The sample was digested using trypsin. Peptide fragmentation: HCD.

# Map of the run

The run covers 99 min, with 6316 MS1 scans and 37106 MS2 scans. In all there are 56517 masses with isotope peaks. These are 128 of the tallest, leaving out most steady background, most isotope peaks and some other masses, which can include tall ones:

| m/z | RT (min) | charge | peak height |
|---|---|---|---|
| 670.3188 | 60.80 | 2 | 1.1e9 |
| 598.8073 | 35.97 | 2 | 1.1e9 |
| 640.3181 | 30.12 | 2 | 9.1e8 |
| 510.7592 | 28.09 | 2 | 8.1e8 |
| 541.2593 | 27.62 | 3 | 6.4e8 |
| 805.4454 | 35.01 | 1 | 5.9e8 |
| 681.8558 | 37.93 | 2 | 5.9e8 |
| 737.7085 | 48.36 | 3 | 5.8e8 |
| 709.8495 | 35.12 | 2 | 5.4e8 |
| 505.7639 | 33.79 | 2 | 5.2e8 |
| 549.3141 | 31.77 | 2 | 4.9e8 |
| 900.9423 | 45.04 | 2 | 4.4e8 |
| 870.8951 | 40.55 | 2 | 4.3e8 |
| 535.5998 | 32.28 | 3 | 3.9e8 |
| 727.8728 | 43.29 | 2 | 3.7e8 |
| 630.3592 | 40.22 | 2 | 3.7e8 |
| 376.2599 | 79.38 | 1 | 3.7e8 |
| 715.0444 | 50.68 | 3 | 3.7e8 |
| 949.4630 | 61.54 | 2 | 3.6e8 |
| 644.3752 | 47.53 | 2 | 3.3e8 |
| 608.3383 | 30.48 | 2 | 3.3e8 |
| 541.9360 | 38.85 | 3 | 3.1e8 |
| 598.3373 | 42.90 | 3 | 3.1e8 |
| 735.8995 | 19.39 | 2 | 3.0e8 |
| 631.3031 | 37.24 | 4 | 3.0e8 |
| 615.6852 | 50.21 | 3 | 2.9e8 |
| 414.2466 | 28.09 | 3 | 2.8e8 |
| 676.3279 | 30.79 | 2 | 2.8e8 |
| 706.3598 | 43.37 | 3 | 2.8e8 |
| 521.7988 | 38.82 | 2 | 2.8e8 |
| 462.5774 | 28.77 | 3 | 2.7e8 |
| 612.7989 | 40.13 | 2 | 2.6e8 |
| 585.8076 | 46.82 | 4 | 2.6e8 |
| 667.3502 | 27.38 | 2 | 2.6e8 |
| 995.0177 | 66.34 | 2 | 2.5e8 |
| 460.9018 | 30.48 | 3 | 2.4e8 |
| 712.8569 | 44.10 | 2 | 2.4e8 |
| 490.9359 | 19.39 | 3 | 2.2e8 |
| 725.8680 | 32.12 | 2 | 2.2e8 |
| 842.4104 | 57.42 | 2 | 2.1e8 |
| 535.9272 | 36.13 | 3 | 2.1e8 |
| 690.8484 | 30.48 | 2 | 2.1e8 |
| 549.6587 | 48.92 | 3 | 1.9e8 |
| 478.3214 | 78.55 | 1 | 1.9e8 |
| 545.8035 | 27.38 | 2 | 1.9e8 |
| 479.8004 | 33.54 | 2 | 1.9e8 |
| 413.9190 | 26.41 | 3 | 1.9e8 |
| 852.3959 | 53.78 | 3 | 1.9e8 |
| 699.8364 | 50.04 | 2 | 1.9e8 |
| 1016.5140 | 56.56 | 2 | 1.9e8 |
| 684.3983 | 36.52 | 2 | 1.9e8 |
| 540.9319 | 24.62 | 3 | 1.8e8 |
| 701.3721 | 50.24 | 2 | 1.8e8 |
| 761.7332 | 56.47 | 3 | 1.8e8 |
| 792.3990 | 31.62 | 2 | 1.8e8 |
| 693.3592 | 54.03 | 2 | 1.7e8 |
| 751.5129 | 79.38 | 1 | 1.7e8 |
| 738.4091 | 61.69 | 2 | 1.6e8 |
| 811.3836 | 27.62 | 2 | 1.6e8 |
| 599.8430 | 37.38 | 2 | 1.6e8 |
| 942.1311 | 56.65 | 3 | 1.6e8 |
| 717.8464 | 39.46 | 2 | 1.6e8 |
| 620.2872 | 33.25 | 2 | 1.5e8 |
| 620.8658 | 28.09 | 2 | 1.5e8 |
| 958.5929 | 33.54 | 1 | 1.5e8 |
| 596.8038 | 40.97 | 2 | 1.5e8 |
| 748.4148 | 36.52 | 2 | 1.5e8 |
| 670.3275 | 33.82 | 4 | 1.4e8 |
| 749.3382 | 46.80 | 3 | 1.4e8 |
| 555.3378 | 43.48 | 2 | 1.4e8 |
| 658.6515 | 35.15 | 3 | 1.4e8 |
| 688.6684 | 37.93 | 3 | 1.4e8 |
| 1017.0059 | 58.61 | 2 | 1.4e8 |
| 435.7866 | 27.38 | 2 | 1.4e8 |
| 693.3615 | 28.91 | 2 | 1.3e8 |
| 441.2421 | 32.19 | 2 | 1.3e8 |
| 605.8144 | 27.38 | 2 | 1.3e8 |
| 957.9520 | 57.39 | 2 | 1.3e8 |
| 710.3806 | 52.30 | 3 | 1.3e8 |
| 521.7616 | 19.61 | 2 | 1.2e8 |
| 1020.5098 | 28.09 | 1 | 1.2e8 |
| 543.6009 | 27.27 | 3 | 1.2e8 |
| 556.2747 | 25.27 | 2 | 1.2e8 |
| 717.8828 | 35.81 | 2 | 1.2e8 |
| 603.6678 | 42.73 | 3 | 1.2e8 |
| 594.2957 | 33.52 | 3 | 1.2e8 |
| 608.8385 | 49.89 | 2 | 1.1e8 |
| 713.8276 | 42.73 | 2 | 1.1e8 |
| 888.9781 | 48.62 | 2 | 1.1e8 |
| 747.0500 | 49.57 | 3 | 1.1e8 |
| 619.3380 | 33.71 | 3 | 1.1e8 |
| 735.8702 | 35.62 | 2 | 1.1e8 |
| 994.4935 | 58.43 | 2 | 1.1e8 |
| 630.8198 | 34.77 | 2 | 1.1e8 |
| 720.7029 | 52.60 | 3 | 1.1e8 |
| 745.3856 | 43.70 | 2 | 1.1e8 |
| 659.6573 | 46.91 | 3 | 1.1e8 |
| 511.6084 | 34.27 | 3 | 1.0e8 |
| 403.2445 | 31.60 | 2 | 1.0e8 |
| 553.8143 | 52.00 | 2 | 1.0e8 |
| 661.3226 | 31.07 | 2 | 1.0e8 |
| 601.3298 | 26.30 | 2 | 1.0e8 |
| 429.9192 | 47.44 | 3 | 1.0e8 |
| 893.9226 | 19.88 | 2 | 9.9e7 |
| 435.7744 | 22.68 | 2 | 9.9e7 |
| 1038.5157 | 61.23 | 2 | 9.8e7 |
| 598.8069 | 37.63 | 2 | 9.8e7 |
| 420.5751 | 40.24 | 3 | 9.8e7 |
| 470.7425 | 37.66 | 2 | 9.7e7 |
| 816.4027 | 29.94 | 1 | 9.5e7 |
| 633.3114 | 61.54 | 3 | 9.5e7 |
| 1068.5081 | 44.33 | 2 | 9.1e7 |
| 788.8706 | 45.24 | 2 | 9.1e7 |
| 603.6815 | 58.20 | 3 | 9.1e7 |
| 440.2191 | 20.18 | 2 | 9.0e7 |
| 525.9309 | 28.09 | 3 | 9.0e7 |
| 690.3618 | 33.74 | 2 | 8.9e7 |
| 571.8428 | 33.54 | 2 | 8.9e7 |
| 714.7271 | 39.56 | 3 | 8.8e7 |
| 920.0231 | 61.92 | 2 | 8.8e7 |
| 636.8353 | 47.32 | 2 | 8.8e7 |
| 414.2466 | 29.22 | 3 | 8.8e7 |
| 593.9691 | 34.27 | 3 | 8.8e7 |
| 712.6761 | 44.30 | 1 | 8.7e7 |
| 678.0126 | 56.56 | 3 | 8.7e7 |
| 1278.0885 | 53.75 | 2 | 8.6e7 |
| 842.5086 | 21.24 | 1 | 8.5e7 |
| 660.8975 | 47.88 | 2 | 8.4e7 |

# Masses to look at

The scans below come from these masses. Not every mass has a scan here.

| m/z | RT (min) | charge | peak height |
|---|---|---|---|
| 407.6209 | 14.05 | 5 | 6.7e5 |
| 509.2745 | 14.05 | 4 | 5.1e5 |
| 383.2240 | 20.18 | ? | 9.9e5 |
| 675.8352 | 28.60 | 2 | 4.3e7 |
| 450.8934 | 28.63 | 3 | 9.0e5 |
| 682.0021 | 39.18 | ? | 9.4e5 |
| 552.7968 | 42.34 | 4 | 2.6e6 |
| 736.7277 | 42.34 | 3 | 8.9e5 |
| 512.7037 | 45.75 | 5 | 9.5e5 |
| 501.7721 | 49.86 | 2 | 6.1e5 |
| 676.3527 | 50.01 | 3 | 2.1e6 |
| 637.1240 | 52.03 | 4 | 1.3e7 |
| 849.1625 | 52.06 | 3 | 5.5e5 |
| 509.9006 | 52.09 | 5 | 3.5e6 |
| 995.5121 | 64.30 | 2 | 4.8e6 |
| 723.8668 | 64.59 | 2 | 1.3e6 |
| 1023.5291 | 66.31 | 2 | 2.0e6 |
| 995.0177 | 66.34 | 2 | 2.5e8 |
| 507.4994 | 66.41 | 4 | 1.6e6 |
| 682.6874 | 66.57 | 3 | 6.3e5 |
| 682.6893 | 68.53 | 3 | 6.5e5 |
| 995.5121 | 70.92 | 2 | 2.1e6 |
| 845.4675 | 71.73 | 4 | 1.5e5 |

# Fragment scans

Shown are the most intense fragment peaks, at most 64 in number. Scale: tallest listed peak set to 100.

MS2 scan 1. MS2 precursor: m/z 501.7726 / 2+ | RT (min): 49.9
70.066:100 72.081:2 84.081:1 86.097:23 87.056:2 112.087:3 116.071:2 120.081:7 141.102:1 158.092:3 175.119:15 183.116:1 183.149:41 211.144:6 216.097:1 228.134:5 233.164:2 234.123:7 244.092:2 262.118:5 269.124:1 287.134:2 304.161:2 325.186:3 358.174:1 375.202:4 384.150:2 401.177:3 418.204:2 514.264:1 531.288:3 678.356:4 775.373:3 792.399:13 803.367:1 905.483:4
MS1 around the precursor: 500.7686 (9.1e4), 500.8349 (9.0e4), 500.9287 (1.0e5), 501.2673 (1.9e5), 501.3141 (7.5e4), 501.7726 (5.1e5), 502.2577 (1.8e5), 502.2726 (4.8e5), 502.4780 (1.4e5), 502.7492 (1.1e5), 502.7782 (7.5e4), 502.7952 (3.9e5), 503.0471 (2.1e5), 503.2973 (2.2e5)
Best hit: PINFLNER
ID confidence: 99%
Identified fragments: 70.07 (Imm-P); 183.15 (a2); 86.10 (Imm-L/I); 175.12 (y1); 792.40 (y6); 120.08 (Imm-F); 234.12 (int NF-CO); 211.14 (b2); 262.12 (int NF); 228.13 (int IN); 905.48 (y7); 678.36 (y5); 375.20 (int INF); 401.18 (y3-NH3); 531.29 (y4); 775.37 (y6-NH3); 158.09 (y1-NH3); 112.09 (Imm-R-NH3); 325.19 (b3); 418.20 (y3); 244.09 (int NE); 287.13 (y2-NH3); 304.16 (y2); 87.06 (Imm-N); 216.10 (int NE-CO); 514.26 (y4-NH3)

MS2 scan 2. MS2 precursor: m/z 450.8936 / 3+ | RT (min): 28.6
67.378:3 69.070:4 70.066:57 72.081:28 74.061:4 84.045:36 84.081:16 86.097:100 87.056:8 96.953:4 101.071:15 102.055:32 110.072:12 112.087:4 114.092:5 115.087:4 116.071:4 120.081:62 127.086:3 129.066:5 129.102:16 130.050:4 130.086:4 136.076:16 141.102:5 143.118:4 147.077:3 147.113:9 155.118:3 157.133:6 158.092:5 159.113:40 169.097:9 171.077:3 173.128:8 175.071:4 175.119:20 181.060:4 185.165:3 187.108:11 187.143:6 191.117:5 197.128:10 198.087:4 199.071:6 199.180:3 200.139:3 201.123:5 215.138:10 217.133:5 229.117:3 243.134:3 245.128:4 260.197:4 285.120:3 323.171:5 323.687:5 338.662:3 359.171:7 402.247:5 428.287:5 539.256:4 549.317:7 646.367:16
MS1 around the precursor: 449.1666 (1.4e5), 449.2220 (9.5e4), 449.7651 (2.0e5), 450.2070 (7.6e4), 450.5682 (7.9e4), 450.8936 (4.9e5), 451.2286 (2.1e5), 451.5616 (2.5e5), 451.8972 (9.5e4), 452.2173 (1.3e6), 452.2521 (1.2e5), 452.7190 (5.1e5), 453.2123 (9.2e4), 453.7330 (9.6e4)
Best hit: SVSSQSEPFNLR
ID confidence: 90%
Identified fragments: 86.10 (Imm-L/I); 120.08 (Imm-F); 70.07 (Imm-P); 159.11 (a2); 84.05 (Imm-E-H2O); 102.06 (Imm-E); 72.08 (Imm-V); 175.12 (y1); 646.37 (y5); 101.07 (Imm-Q); 187.11 (b2); 169.10 (b2-H2O); 87.06 (Imm-N); 549.32 (y4); 359.17 (int PFN); 323.69 (y5(2+)); 402.25 (y3); 217.13 (int PF-CO); 158.09 (y1-NH3); 245.13 (int PF); 175.07 (int SS); 112.09 (Imm-R-NH3); 147.08 (int SS-CO)

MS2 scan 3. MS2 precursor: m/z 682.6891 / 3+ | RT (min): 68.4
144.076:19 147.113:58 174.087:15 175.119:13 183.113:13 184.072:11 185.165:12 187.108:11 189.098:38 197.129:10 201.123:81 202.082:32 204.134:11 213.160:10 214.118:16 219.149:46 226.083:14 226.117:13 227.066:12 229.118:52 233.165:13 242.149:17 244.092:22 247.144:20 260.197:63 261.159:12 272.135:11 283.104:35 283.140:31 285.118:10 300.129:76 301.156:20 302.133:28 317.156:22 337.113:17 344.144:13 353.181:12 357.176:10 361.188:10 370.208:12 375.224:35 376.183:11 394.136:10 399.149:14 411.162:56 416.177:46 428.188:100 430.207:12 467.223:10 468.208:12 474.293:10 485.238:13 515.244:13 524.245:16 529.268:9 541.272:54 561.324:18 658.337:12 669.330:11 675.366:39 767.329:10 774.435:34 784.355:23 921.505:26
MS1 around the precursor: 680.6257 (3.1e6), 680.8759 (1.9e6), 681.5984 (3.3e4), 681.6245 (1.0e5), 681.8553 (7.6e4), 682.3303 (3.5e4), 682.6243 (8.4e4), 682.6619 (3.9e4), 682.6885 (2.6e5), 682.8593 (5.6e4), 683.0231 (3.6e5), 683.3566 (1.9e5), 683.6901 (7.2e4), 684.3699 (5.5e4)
Best hit: (cam)-NQQLQDLDLFVNSVDLK
ID confidence: 35%
Close rivals: (cam)-NQQLQDLDIFVNSVDIK, 35%
Identified fragments (top candidate): 428.19 (b3); 201.12 (int DL-CO); 300.13 (b2); 260.20 (y2); 147.11 (y1); 411.16 (b3-NH3); 541.27 (b4); 229.12 (int DL); 219.15 (int FV-CO); 416.18 (int NSVD); 675.37 (y6); 375.22 (y3); 283.10 (b2-NH3); 774.44 (y7); 202.08 (int NS); 302.13 (int SVD); 921.51 (y8); 784.36 (b6); 244.09 (int QD); 247.14 (int FV); 144.08 (a1); 561.32 (y5); 242.15 (int QL); 524.25 (b4-NH3); 214.12 (int VN); 174.09 (int NS-CO); 233.17 (int LF-CO); 344.14 (int DLD); 485.24 (int QLQD); 658.34 (y6-NH3); 261.16 (int LF); 370.21 (int QQL); 184.07 (int NS-H2O); 376.18 (int DLF); 669.33 (b5); 187.11 (int SV); 272.14 (a2); 361.19 (int FVN); 474.29 (y4); 767.33 (b6-NH3); 357.18 (int LQD)

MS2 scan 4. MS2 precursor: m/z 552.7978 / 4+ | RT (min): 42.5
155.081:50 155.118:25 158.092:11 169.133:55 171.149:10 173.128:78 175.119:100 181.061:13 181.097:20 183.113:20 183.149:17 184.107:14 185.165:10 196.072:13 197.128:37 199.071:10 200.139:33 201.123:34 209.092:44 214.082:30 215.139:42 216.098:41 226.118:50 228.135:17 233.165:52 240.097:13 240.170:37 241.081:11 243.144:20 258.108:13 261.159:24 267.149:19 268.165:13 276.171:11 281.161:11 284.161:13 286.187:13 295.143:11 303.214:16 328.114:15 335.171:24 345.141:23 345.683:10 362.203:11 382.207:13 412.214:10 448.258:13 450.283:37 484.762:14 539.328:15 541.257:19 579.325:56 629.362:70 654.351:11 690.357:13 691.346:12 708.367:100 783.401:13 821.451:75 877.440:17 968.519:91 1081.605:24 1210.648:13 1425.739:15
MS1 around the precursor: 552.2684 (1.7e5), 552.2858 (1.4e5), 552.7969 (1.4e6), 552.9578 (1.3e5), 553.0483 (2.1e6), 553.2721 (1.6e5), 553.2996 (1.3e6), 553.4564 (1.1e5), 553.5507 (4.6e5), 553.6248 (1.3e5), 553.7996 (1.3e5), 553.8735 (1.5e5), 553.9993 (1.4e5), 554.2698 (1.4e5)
Best hit: GSSLNKPVSQEIFIEEFKR
ID confidence: 99%
Identified fragments: 708.37 (y5); 175.12 (y1); 968.52 (y7); 821.45 (y6); 579.33 (y4); 450.28 (y3); 214.08 (b3-H2O); 1081.61 (y8); 345.14 (int SQE); 303.21 (y2); 1425.74 (y11); 484.76 (y7(2+)); 1210.65 (y9); 286.19 (y2-NH3); 284.16 (int PVS); 690.36 (y5-H2O); 691.35 (y5-NH3); 281.16 (y4-H2O(2+)); 158.09 (y1-NH3); 345.68 (y5-H2O(2+))

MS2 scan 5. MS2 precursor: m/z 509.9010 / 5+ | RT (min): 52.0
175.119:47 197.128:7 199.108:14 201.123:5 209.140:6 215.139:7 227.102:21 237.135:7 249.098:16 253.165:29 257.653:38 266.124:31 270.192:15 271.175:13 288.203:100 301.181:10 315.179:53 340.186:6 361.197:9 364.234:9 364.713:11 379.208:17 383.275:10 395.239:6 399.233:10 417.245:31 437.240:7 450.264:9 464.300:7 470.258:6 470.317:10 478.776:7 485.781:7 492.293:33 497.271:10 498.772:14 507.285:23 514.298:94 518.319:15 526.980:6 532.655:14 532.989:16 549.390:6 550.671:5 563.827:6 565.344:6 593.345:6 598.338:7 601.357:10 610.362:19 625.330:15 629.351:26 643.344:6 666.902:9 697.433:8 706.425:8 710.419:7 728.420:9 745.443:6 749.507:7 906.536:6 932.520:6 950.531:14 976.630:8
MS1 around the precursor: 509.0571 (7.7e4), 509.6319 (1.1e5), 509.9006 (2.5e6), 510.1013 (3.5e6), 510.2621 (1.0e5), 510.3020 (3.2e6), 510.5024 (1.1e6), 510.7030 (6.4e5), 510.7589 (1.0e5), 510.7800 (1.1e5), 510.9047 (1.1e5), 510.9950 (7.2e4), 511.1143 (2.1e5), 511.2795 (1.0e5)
Best hit: HQIIHVK(carb)GGLSLIRPPLEPEIR
ID confidence: 90%
Identified fragments: 288.20 (y2); 514.30 (y4); 315.18 (b5(2+)); 175.12 (y1); 257.65 (y4(2+)); 492.29 (b4); 417.25 (y3); 266.12 (b2); 629.35 (b5); 507.29 (b9(2+)); 227.10 (int EP); 610.36 (y10(2+)); 379.21 (b3); 532.99 (b14(3+) iso1); 249.10 (b2-NH3); 270.19 (y2-H2O); 625.33 (y5-H2O); 498.77 (b9-NH3(2+)); 950.53 (y8); 532.66 (b14(3+)); 199.11 (int EP-CO); 271.18 (y2-NH3); 364.71 (b6(2+)); 383.28 (int LIR); 399.23 (y3-H2O); 601.36 (y10-H2O(2+)); 497.27 (y4-NH3); 450.26 (b7(2+)); 361.20 (b3-H2O); 666.90 (y11(2+)); 364.23 (int IIH); 728.42 (b6); 237.14 (int HV); 464.30 (a4); 598.34 (b11-H2O(2+)); 437.24 (int PPLE); 478.78 (b8(2+)); 710.42 (y12(2+)); 563.83 (b10(2+)); 209.14 (int HV-CO); 643.34 (y5); 932.52 (y8-H2O); 340.19 (int PLE); 470.26 (b8-NH3(2+)); 201.12 (int LS)

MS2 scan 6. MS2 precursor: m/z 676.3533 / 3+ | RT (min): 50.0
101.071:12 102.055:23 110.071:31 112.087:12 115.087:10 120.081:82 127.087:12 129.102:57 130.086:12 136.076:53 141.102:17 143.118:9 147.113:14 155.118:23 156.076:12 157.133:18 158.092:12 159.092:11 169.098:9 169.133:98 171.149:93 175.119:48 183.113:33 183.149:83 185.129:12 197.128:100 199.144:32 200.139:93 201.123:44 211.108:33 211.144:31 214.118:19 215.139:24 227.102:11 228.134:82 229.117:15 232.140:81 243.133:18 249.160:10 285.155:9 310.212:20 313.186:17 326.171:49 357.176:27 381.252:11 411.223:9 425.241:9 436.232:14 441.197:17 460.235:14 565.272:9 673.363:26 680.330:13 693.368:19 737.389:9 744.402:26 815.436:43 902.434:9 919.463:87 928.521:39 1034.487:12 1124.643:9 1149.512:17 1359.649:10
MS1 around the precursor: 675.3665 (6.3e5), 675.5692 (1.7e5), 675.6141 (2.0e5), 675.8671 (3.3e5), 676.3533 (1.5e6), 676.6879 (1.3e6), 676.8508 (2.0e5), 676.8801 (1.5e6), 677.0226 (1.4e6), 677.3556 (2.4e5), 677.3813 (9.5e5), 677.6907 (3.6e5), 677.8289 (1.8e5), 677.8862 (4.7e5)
Best hit: VVNLELPIDDPEKENFR
ID confidence: 99%
Identified fragments: 171.15 (a2); 919.46 (y7); 120.08 (Imm-F); 175.12 (y1); 199.14 (b2); 357.18 (int NLE); 102.06 (Imm-E); 693.37 (y5); 441.20 (int PIDD); 313.19 (b3); 1149.51 (y9); 460.24 (y7(2+)); 436.23 (y3); 680.33 (y11(2+)); 158.09 (y1-NH3); 1034.49 (y8); 112.09 (Imm-R-NH3); 1359.65 (y11); 565.27 (y4); 902.43 (y7-NH3)
Likely interfering peptide: DIPVIAAGGIVDGR/2 at m/z 676.88, with 229.12 (b2); 232.14 (y2); 326.17 (b3); 425.24 (b4); 673.36 (y7); 744.40 (y8); 815.44 (y9); 928.52 (y10); 1124.64 (y12)

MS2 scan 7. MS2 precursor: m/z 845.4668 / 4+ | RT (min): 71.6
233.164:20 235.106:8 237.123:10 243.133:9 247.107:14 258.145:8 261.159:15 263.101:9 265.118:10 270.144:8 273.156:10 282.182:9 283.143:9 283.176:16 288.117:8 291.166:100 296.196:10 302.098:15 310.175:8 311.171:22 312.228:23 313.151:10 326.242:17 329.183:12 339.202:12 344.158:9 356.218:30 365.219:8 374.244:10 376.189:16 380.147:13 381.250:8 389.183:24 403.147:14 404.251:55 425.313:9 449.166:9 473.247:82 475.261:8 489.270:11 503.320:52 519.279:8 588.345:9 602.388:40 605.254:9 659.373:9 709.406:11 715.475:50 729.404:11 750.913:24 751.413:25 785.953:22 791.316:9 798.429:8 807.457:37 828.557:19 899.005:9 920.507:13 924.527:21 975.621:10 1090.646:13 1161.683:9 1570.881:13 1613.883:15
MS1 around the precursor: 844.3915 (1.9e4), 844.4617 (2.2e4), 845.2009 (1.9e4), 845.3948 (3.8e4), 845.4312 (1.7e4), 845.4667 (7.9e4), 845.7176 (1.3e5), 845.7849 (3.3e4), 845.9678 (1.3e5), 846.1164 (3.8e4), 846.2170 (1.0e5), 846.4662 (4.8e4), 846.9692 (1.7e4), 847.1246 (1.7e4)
Best hit: LLEYK(carb)SKPHTLFLPQYTDADFILVVLSGK
ID confidence: 20%
Close rivals: LLEYKSK(carb)PHTLFLPQYTDADFILVVLSGK, 10%; LLEYKSK(carb)PHTIFLPQYTDADFILVVLSGK, 10%
Identified fragments (top candidate): 291.17 (y3); 404.25 (y4); 503.32 (y5); 715.48 (y7); 602.39 (y6); 807.46 (b13(2+)); 356.22 (b3); 751.41 (b12(2+) iso1); 750.91 (b12(2+)); 389.18 (int PQY); 312.23 (int LVV); 233.16 (int LF-CO); 828.56 (y8); 326.24 (int ILV); 376.19 (int DFI); 302.10 (int DAD); 1613.88 (b13); 261.16 (int LF); 247.11 (int YT-H2O); 403.15 (int TDAD); 380.15 (int YTD); 1090.65 (y10); 339.20 (int LPQ); 489.27 (int DFIL); 709.41 (int PHTLFL); 237.12 (int YT-CO); 273.16 (y3-H2O); 265.12 (int YT); 374.24 (int LFL); 975.62 (y9); 449.17 (int DADF); 1161.68 (y11); 425.31 (int ILVV); 263.10 (int DF); 243.13 (int LE); 605.25 (int PQYTD); 288.12 (int TDA); 519.28 (b4); 235.11 (int DF-CO); 258.15 (int LSG)

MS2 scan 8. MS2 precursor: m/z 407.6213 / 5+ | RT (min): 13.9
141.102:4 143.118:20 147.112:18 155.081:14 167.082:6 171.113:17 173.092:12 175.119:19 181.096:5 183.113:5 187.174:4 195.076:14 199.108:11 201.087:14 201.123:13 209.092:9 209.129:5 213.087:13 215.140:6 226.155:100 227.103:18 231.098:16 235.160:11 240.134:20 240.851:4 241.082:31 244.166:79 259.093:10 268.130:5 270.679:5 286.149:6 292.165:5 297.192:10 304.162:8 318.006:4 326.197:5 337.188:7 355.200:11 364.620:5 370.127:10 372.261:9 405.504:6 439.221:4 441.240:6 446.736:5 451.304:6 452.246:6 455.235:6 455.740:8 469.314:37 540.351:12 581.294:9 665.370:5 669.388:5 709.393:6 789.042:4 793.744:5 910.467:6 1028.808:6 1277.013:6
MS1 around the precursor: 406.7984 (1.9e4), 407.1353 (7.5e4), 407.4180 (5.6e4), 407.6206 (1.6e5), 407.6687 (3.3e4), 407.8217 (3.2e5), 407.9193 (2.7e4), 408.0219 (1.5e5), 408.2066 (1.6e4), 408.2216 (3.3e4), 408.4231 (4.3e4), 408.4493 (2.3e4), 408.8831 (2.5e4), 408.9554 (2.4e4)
Best hit: VAEKPKEPEVEEEAPKPK
ID confidence: 90%
Identified fragments: 226.16 (y2-H2O); 244.17 (y2); 469.31 (y4); 143.12 (a2); 147.11 (y1); 171.11 (b2); 540.35 (y5); 355.20 (int EKP); 235.16 (y4(2+)); 297.19 (int APK); 372.26 (y3); 581.29 (int PKEPE); 337.19 (int EKP-H2O); 455.24 (y8-H2O(2+)); 451.30 (y4-H2O); 669.39 (y6); 270.68 (y5(2+)); 326.20 (y6-H2O(2+))

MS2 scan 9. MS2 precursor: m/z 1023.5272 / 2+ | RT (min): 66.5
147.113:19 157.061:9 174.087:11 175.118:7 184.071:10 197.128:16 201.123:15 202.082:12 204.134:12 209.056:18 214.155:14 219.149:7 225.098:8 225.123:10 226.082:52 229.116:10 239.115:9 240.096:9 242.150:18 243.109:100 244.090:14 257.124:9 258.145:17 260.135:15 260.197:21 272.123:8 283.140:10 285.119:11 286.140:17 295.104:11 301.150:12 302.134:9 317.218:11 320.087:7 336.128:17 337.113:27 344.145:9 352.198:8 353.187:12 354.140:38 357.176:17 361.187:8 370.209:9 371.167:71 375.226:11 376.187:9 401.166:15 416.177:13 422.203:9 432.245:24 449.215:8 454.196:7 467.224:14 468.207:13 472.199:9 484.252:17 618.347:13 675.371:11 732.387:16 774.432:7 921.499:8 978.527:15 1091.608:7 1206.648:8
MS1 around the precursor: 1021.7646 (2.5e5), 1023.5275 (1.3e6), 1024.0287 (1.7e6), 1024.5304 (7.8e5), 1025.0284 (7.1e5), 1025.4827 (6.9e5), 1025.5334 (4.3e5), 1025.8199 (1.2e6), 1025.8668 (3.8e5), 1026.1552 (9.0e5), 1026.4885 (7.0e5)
Best hit: NQQLQDLDLFVNSVD(cam)LK
ID confidence: 35%
Close rivals: NQQLQDLDIFVNSVD(cam)IK, 35%; NQQLQDLDLFVNSVDLK(cam), 5%
Identified fragments (top candidate): 243.11 (b2); 371.17 (b3); 226.08 (b2-NH3); 354.14 (b3-NH3); 432.25 (y3); 260.20 (y2); 147.11 (y1); 242.15 (int QL); 484.25 (b4); 286.14 (int D(cam)L); 357.18 (int LQD); 258.15 (int D(cam)L-CO); 732.39 (y6); 201.12 (int DL-CO); 978.53 (y8); 214.16 (int QL-CO); 467.22 (b4-NH3); 618.35 (y5); 202.08 (int NS); 301.15 (int VNS); 174.09 (int NS-CO); 229.12 (int DL); 184.07 (int NS-H2O); 283.14 (int VNS-H2O); 376.19 (int DLF); 257.12 (int QQ); 344.15 (int DLD); 370.21 (int QQL); 225.10 (b2-H2O); 272.12 (int VD(cam)); 361.19 (int FVN); 1091.61 (y9)

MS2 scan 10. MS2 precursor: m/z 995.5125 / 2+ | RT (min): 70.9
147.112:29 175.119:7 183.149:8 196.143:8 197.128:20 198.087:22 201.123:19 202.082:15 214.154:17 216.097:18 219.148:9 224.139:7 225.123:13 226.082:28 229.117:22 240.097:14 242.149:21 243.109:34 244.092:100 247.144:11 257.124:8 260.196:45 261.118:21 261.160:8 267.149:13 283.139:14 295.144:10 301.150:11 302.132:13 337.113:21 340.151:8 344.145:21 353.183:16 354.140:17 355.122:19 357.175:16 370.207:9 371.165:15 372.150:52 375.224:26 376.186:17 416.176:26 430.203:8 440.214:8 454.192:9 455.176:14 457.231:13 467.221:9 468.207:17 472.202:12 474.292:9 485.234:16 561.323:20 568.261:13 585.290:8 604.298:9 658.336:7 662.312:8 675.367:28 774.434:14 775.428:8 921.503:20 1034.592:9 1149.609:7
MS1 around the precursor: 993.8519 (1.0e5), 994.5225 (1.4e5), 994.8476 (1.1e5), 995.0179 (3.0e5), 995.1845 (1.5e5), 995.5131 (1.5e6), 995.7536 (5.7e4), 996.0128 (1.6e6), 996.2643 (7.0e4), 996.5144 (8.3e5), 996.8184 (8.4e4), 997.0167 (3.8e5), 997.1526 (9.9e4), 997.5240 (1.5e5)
Best hit: NQQ(deam)LQDLDLFVNSVDLK
ID confidence: 35%
Close rivals: N(deam)QQLQDLDLFVNSVDLK, 20%; N(deam)QQLQDLDIFVNSVDIK, 20%; NQ(deam)QLQDLDLFVNSVDLK, 20%
Identified fragments (top candidate): 372.15 (b3); 260.20 (y2); 243.11 (b2); 147.11 (y1); 226.08 (b2-NH3); 675.37 (y6); 416.18 (int NSVD); 375.22 (y3); 344.15 (int DLD); 921.50 (y8); 561.32 (y5); 355.12 (b3-NH3); 354.14 (b3-H2O); 468.21 (b4-NH3); 376.19 (int DLF); 357.18 (int LQD); 485.23 (b4); 283.14 (int VNS-H2O); 774.43 (y7); 457.23 (int DLDL); 302.13 (int SVD); 472.20 (int QDLD); 301.15 (int VNS); 467.22 (b4-H2O); 474.29 (y4); 1034.59 (y9); 1149.61 (y10); 658.34 (y6-NH3)

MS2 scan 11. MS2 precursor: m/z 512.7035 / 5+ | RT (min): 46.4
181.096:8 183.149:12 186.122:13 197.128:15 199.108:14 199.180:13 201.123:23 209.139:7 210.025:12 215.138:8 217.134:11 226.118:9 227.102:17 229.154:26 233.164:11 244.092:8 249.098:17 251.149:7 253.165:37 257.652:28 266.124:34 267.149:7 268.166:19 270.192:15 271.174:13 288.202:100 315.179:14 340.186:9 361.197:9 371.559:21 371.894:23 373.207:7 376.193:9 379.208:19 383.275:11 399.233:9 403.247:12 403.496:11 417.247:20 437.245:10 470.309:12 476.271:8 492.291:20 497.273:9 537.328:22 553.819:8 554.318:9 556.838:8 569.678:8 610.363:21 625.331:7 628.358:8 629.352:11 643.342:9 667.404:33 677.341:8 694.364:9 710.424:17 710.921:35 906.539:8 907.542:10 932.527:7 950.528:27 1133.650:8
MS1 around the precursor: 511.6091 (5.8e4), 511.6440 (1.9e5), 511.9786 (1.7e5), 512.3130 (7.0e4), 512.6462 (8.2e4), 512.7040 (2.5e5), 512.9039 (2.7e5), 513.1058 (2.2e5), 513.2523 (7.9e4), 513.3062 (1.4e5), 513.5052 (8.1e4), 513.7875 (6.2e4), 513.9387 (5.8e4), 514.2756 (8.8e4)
Relative to scan 5, the neutral mass is about 14.01 Da heavier. The peaks in common include scan 5's b5(2+), y2, y3, y4(2+), y5, y8, y10(2+) and y12(2+). Moved by the same mass, divided by the ion's charge: scan 5's b14(3+) to 537.33.
Best hit: HQIIHVK(cam)GGLSLIRPPLEPEIR
ID confidence: 70%
Identified fragments: 288.20 (y2); 266.12 (b2); 257.65 (y4(2+)); 950.53 (y8); 201.12 (int LS); 537.33 (b14(3+)); 610.36 (y10(2+)); 417.25 (y3); 492.29 (b4); 379.21 (b3); 710.42 (y12(2+)); 227.10 (int EP); 249.10 (b2-NH3); 270.19 (y2-H2O); 199.11 (int EP-CO); 315.18 (b5(2+)); 271.17 (y2-NH3); 470.31 (int SLIR); 383.28 (int LIR); 629.35 (b5); 907.54 (y16-H2O(2+)); 340.19 (int PLE); 399.23 (y3-H2O); 497.27 (y4-NH3); 361.20 (b3-H2O); 554.32 (y9(2+) iso1); 643.34 (y5); 569.68 (b15(3+)); 553.82 (y9(2+)); 625.33 (y5-H2O); 251.15 (int IH); 932.53 (y8-H2O)

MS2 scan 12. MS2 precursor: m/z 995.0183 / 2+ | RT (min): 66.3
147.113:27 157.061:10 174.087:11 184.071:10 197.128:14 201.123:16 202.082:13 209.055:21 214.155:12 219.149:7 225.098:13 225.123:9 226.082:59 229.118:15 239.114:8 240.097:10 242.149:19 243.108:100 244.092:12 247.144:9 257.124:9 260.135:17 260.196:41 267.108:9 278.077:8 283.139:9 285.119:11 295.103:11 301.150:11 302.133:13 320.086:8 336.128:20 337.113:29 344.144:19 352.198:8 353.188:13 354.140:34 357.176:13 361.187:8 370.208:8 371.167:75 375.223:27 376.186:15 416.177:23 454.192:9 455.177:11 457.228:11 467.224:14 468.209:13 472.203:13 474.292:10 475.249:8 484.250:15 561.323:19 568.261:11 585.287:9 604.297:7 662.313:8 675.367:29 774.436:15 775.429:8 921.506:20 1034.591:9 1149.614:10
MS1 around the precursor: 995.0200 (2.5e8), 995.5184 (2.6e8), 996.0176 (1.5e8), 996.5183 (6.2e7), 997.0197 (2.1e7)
Best hit: NQQLQDLDIFVNSVDIK
ID confidence: 80%
Close rivals: NQQLQDLDLFVNSVDLK, 15%
Identified fragments (top candidate): 243.11 (b2); 371.17 (b3); 226.08 (b2-NH3); 260.20 (y2); 354.14 (b3-NH3); 675.37 (y6); 147.11 (y1); 375.22 (y3); 416.18 (int NSVD); 921.51 (y8); 561.32 (y5); 344.14 (int DLD); 242.15 (int QL); 201.12 (int DL-CO); 376.19 (int DIF); 484.25 (b4); 774.44 (y7); 229.12 (int DL); 467.22 (b4-NH3); 357.18 (int LQD); 225.10 (b2-H2O); 202.08 (int NS); 472.20 (int QDLD); 302.13 (int SVD); 244.09 (int QD); 214.16 (int QL-CO); 457.23 (int DLDI); 174.09 (int NS-CO); 301.15 (int VNS); 474.29 (y4); 184.07 (int NS-H2O); 1149.61 (y10); 1034.59 (y9); 257.12 (int QQ); 247.14 (int FV); 283.14 (int VNS-H2O); 370.21 (int QQL); 361.19 (int FVN); 219.15 (int FV-CO)

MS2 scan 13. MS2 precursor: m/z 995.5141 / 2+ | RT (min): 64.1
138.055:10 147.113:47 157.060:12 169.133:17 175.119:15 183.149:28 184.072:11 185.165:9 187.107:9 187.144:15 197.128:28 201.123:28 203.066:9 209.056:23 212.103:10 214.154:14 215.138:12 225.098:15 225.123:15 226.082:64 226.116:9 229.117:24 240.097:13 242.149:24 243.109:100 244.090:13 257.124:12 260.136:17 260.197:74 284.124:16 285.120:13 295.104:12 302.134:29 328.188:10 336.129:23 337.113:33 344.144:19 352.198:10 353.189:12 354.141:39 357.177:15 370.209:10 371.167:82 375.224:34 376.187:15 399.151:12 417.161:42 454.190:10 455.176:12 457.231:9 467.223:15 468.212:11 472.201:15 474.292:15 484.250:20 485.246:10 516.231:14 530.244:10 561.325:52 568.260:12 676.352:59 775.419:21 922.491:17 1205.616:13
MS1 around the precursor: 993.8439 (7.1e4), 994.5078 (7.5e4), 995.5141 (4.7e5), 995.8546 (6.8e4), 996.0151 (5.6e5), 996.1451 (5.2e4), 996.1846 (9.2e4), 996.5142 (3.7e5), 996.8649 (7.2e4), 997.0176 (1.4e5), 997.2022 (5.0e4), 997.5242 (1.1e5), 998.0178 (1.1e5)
Best hit: NQQLQDLDLFVN(deam)SVDLK
ID confidence: 50%
Close rivals: NQQLQDLDIFVN(deam)SVDIK, 50%
Identified fragments (top candidate): 243.11 (b2); 371.17 (b3); 260.20 (y2); 226.08 (b2-NH3); 676.35 (y6); 561.33 (y5); 147.11 (y1); 417.16 (int N(deam)SVD); 354.14 (b3-NH3); 375.22 (y3); 302.13 (int VN(deam)S); 201.12 (int DL-CO); 242.15 (int QL); 229.12 (int DL); 775.42 (y7); 484.25 (b4); 344.14 (int DLD); 922.49 (y8); 284.12 (int VN(deam)S-H2O); 474.29 (y4); 225.10 (b2-H2O); 467.22 (b4-NH3); 357.18 (int LQD); 472.20 (int QDLD); 376.19 (int DLF); 214.15 (int QL-CO); 257.12 (int QQ); 328.19 (int VDL); 370.21 (int QQL); 457.23 (int DLDL); 187.11 (int SV); 203.07 (int N(deam)S)

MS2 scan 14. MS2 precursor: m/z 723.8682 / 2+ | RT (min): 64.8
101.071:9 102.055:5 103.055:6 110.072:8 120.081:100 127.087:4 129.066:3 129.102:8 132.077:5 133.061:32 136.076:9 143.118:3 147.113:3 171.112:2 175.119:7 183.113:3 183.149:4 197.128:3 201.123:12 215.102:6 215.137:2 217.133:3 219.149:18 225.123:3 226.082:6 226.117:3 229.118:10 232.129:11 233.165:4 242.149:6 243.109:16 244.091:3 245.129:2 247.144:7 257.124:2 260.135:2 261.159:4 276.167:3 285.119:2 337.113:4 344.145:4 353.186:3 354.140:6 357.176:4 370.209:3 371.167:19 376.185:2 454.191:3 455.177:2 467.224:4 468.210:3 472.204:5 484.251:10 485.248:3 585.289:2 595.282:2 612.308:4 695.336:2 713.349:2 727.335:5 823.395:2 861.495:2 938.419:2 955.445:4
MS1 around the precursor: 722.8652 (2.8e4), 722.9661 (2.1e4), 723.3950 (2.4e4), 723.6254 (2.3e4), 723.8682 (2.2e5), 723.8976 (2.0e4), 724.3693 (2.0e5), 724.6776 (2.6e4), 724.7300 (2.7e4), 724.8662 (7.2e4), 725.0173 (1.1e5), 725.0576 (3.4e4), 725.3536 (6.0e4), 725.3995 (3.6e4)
Best hit: NQQLQDLDLFVN
ID confidence: 50%
Close rivals: NQQLQDLDIFVN, 50%
Identified fragments (top candidate): 120.08 (Imm-F); 133.06 (y1); 371.17 (b3); 219.15 (int FV-CO); 243.11 (b2); 201.12 (int DL-CO); 232.13 (y2); 484.25 (b4); 229.12 (int DL); 101.07 (Imm-Q); 247.14 (int FV); 226.08 (b2-NH3); 354.14 (b3-NH3); 215.10 (y2-NH3); 242.15 (int QL); 472.20 (int QDLD); 727.34 (b6); 344.15 (int DLD); 955.45 (b8); 467.22 (b4-NH3); 233.17 (int LF-CO); 357.18 (int LQD); 261.16 (int LF); 612.31 (b5); 370.21 (int QQL); 244.09 (int QD); 595.28 (b5-NH3); 823.40 (b7-NH3); 938.42 (b8-NH3); 257.12 (int QQ); 376.19 (int DLF)

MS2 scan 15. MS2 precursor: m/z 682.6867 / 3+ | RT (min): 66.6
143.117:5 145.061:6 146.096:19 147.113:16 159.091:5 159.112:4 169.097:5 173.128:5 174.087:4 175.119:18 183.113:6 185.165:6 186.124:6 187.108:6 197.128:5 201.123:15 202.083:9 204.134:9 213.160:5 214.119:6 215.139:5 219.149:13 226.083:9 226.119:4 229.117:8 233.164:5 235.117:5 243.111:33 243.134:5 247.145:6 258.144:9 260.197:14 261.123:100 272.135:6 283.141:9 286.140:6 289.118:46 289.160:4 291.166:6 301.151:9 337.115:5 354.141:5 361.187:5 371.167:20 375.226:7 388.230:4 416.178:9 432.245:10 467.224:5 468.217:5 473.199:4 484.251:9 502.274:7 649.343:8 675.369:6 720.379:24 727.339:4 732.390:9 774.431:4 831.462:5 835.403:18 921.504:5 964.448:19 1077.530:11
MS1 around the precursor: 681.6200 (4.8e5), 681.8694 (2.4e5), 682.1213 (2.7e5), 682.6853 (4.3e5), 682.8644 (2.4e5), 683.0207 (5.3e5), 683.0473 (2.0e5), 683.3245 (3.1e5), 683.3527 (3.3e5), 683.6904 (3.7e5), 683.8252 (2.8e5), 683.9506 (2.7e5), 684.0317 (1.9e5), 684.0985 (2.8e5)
Best hit: NQQLQDLD(cam)LFVNSVDLK
ID confidence: 20%
Close rivals: NQQLQDLDLFVNSVD(cam)LK, 20%; NQQLQDLDIFVNSVD(cam)IK, 20%; NQQLQD(cam)LDLFVNSVDLK, 10%
Identified fragments (top candidate): 243.11 (b2); 371.17 (b3); 147.11 (y1); 260.20 (y2); 283.14 (int VNS-H2O); 484.25 (b4); 301.15 (int VNS); 416.18 (int NSVD); 226.08 (b2-NH3); 375.23 (y3); 675.37 (y6); 354.14 (b3-NH3); 467.22 (b4-NH3); 921.50 (y8); 361.19 (int FVN); 774.43 (y7); 727.34 (b6)

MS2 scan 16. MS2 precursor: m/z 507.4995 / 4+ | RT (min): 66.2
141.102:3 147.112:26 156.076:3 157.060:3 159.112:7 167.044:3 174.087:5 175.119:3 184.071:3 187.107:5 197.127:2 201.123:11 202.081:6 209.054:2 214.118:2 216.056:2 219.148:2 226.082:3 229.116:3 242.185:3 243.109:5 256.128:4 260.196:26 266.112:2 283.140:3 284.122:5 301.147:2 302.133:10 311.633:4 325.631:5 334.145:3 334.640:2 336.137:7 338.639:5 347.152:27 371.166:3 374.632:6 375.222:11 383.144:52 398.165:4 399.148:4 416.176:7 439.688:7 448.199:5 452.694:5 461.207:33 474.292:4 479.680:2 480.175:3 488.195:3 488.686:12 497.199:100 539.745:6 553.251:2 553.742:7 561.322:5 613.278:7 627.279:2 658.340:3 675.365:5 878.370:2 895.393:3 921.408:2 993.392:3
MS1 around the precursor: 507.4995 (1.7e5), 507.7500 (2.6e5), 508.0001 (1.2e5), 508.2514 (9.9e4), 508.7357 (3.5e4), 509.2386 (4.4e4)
Best hit: NQQLQDLDLFVNSVDLK with a calcium ion in place of two protons (+37.947 Da) (unlocalised)
ID confidence: 45%
Close rivals: NQQLQDLDIFVNSVDIK with a calcium ion in place of two protons (+37.947 Da) (unlocalised), 45%
Identified fragments (top candidate): 260.20 (y2); 147.11 (y1); 375.22 (y3); 561.32 (y5); 675.37 (y6); 243.11 (b2); 474.29 (y4); 993.39 (b8); 371.17 (b3); 658.34 (y6-NH3); 226.08 (b2-NH3); 242.19 (y2-H2O); 878.37 (b7)

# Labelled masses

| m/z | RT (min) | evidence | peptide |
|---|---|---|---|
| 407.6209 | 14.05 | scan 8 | VAEKPKEPEVEEEAPKPK |
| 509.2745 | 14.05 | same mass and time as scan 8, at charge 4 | VAEKPKEPEVEEEAPKPK |
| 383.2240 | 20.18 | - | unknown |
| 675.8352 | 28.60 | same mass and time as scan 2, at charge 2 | SVSSQSEPFNLR |
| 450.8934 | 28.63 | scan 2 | SVSSQSEPFNLR |
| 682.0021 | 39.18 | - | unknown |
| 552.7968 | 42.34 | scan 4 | GSSLNKPVSQEIFIEEFKR |
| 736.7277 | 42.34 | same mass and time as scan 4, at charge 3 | GSSLNKPVSQEIFIEEFKR |
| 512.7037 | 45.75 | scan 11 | HQIIHVK(cam)GGLSLIRPPLEPEIR (uncertain) |
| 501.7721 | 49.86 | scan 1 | PINFLNER |
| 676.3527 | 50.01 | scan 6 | VVNLELPIDDPEKENFR |
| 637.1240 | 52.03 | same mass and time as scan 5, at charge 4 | HQIIHVK(carb)GGLSLIRPPLEPEIR |
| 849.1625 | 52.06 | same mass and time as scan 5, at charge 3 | HQIIHVK(carb)GGLSLIRPPLEPEIR |
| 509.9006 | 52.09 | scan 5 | HQIIHVK(carb)GGLSLIRPPLEPEIR |
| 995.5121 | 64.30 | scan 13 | NQQLQDLDLFVN(deam)SVDLK (I or L uncertain) |
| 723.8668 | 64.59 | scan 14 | NQQLQDLDLFVN (I or L uncertain) |
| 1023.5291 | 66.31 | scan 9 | NQQLQDLDLFVNSVD(cam)LK (only a guess) |
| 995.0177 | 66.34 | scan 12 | NQQLQDLDIFVNSVDIK (I or L uncertain) |
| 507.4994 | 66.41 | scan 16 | NQQLQDLDLFVNSVDLK and a calcium ion in place of two protons (+37.947 Da), position not fixed by the fragments (I or L uncertain) |
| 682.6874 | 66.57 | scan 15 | NQQLQDLD(cam)LFVNSVDLK (only a guess) |
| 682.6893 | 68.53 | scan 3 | (cam)-NQQLQDLDLFVNSVDLK (only a guess) |
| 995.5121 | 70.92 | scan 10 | NQQ(deam)LQDLDLFVNSVDLK (site uncertain) |
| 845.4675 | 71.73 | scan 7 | LLEYK(carb)SKPHTLFLPQYTDADFILVVLSGK (only a guess) |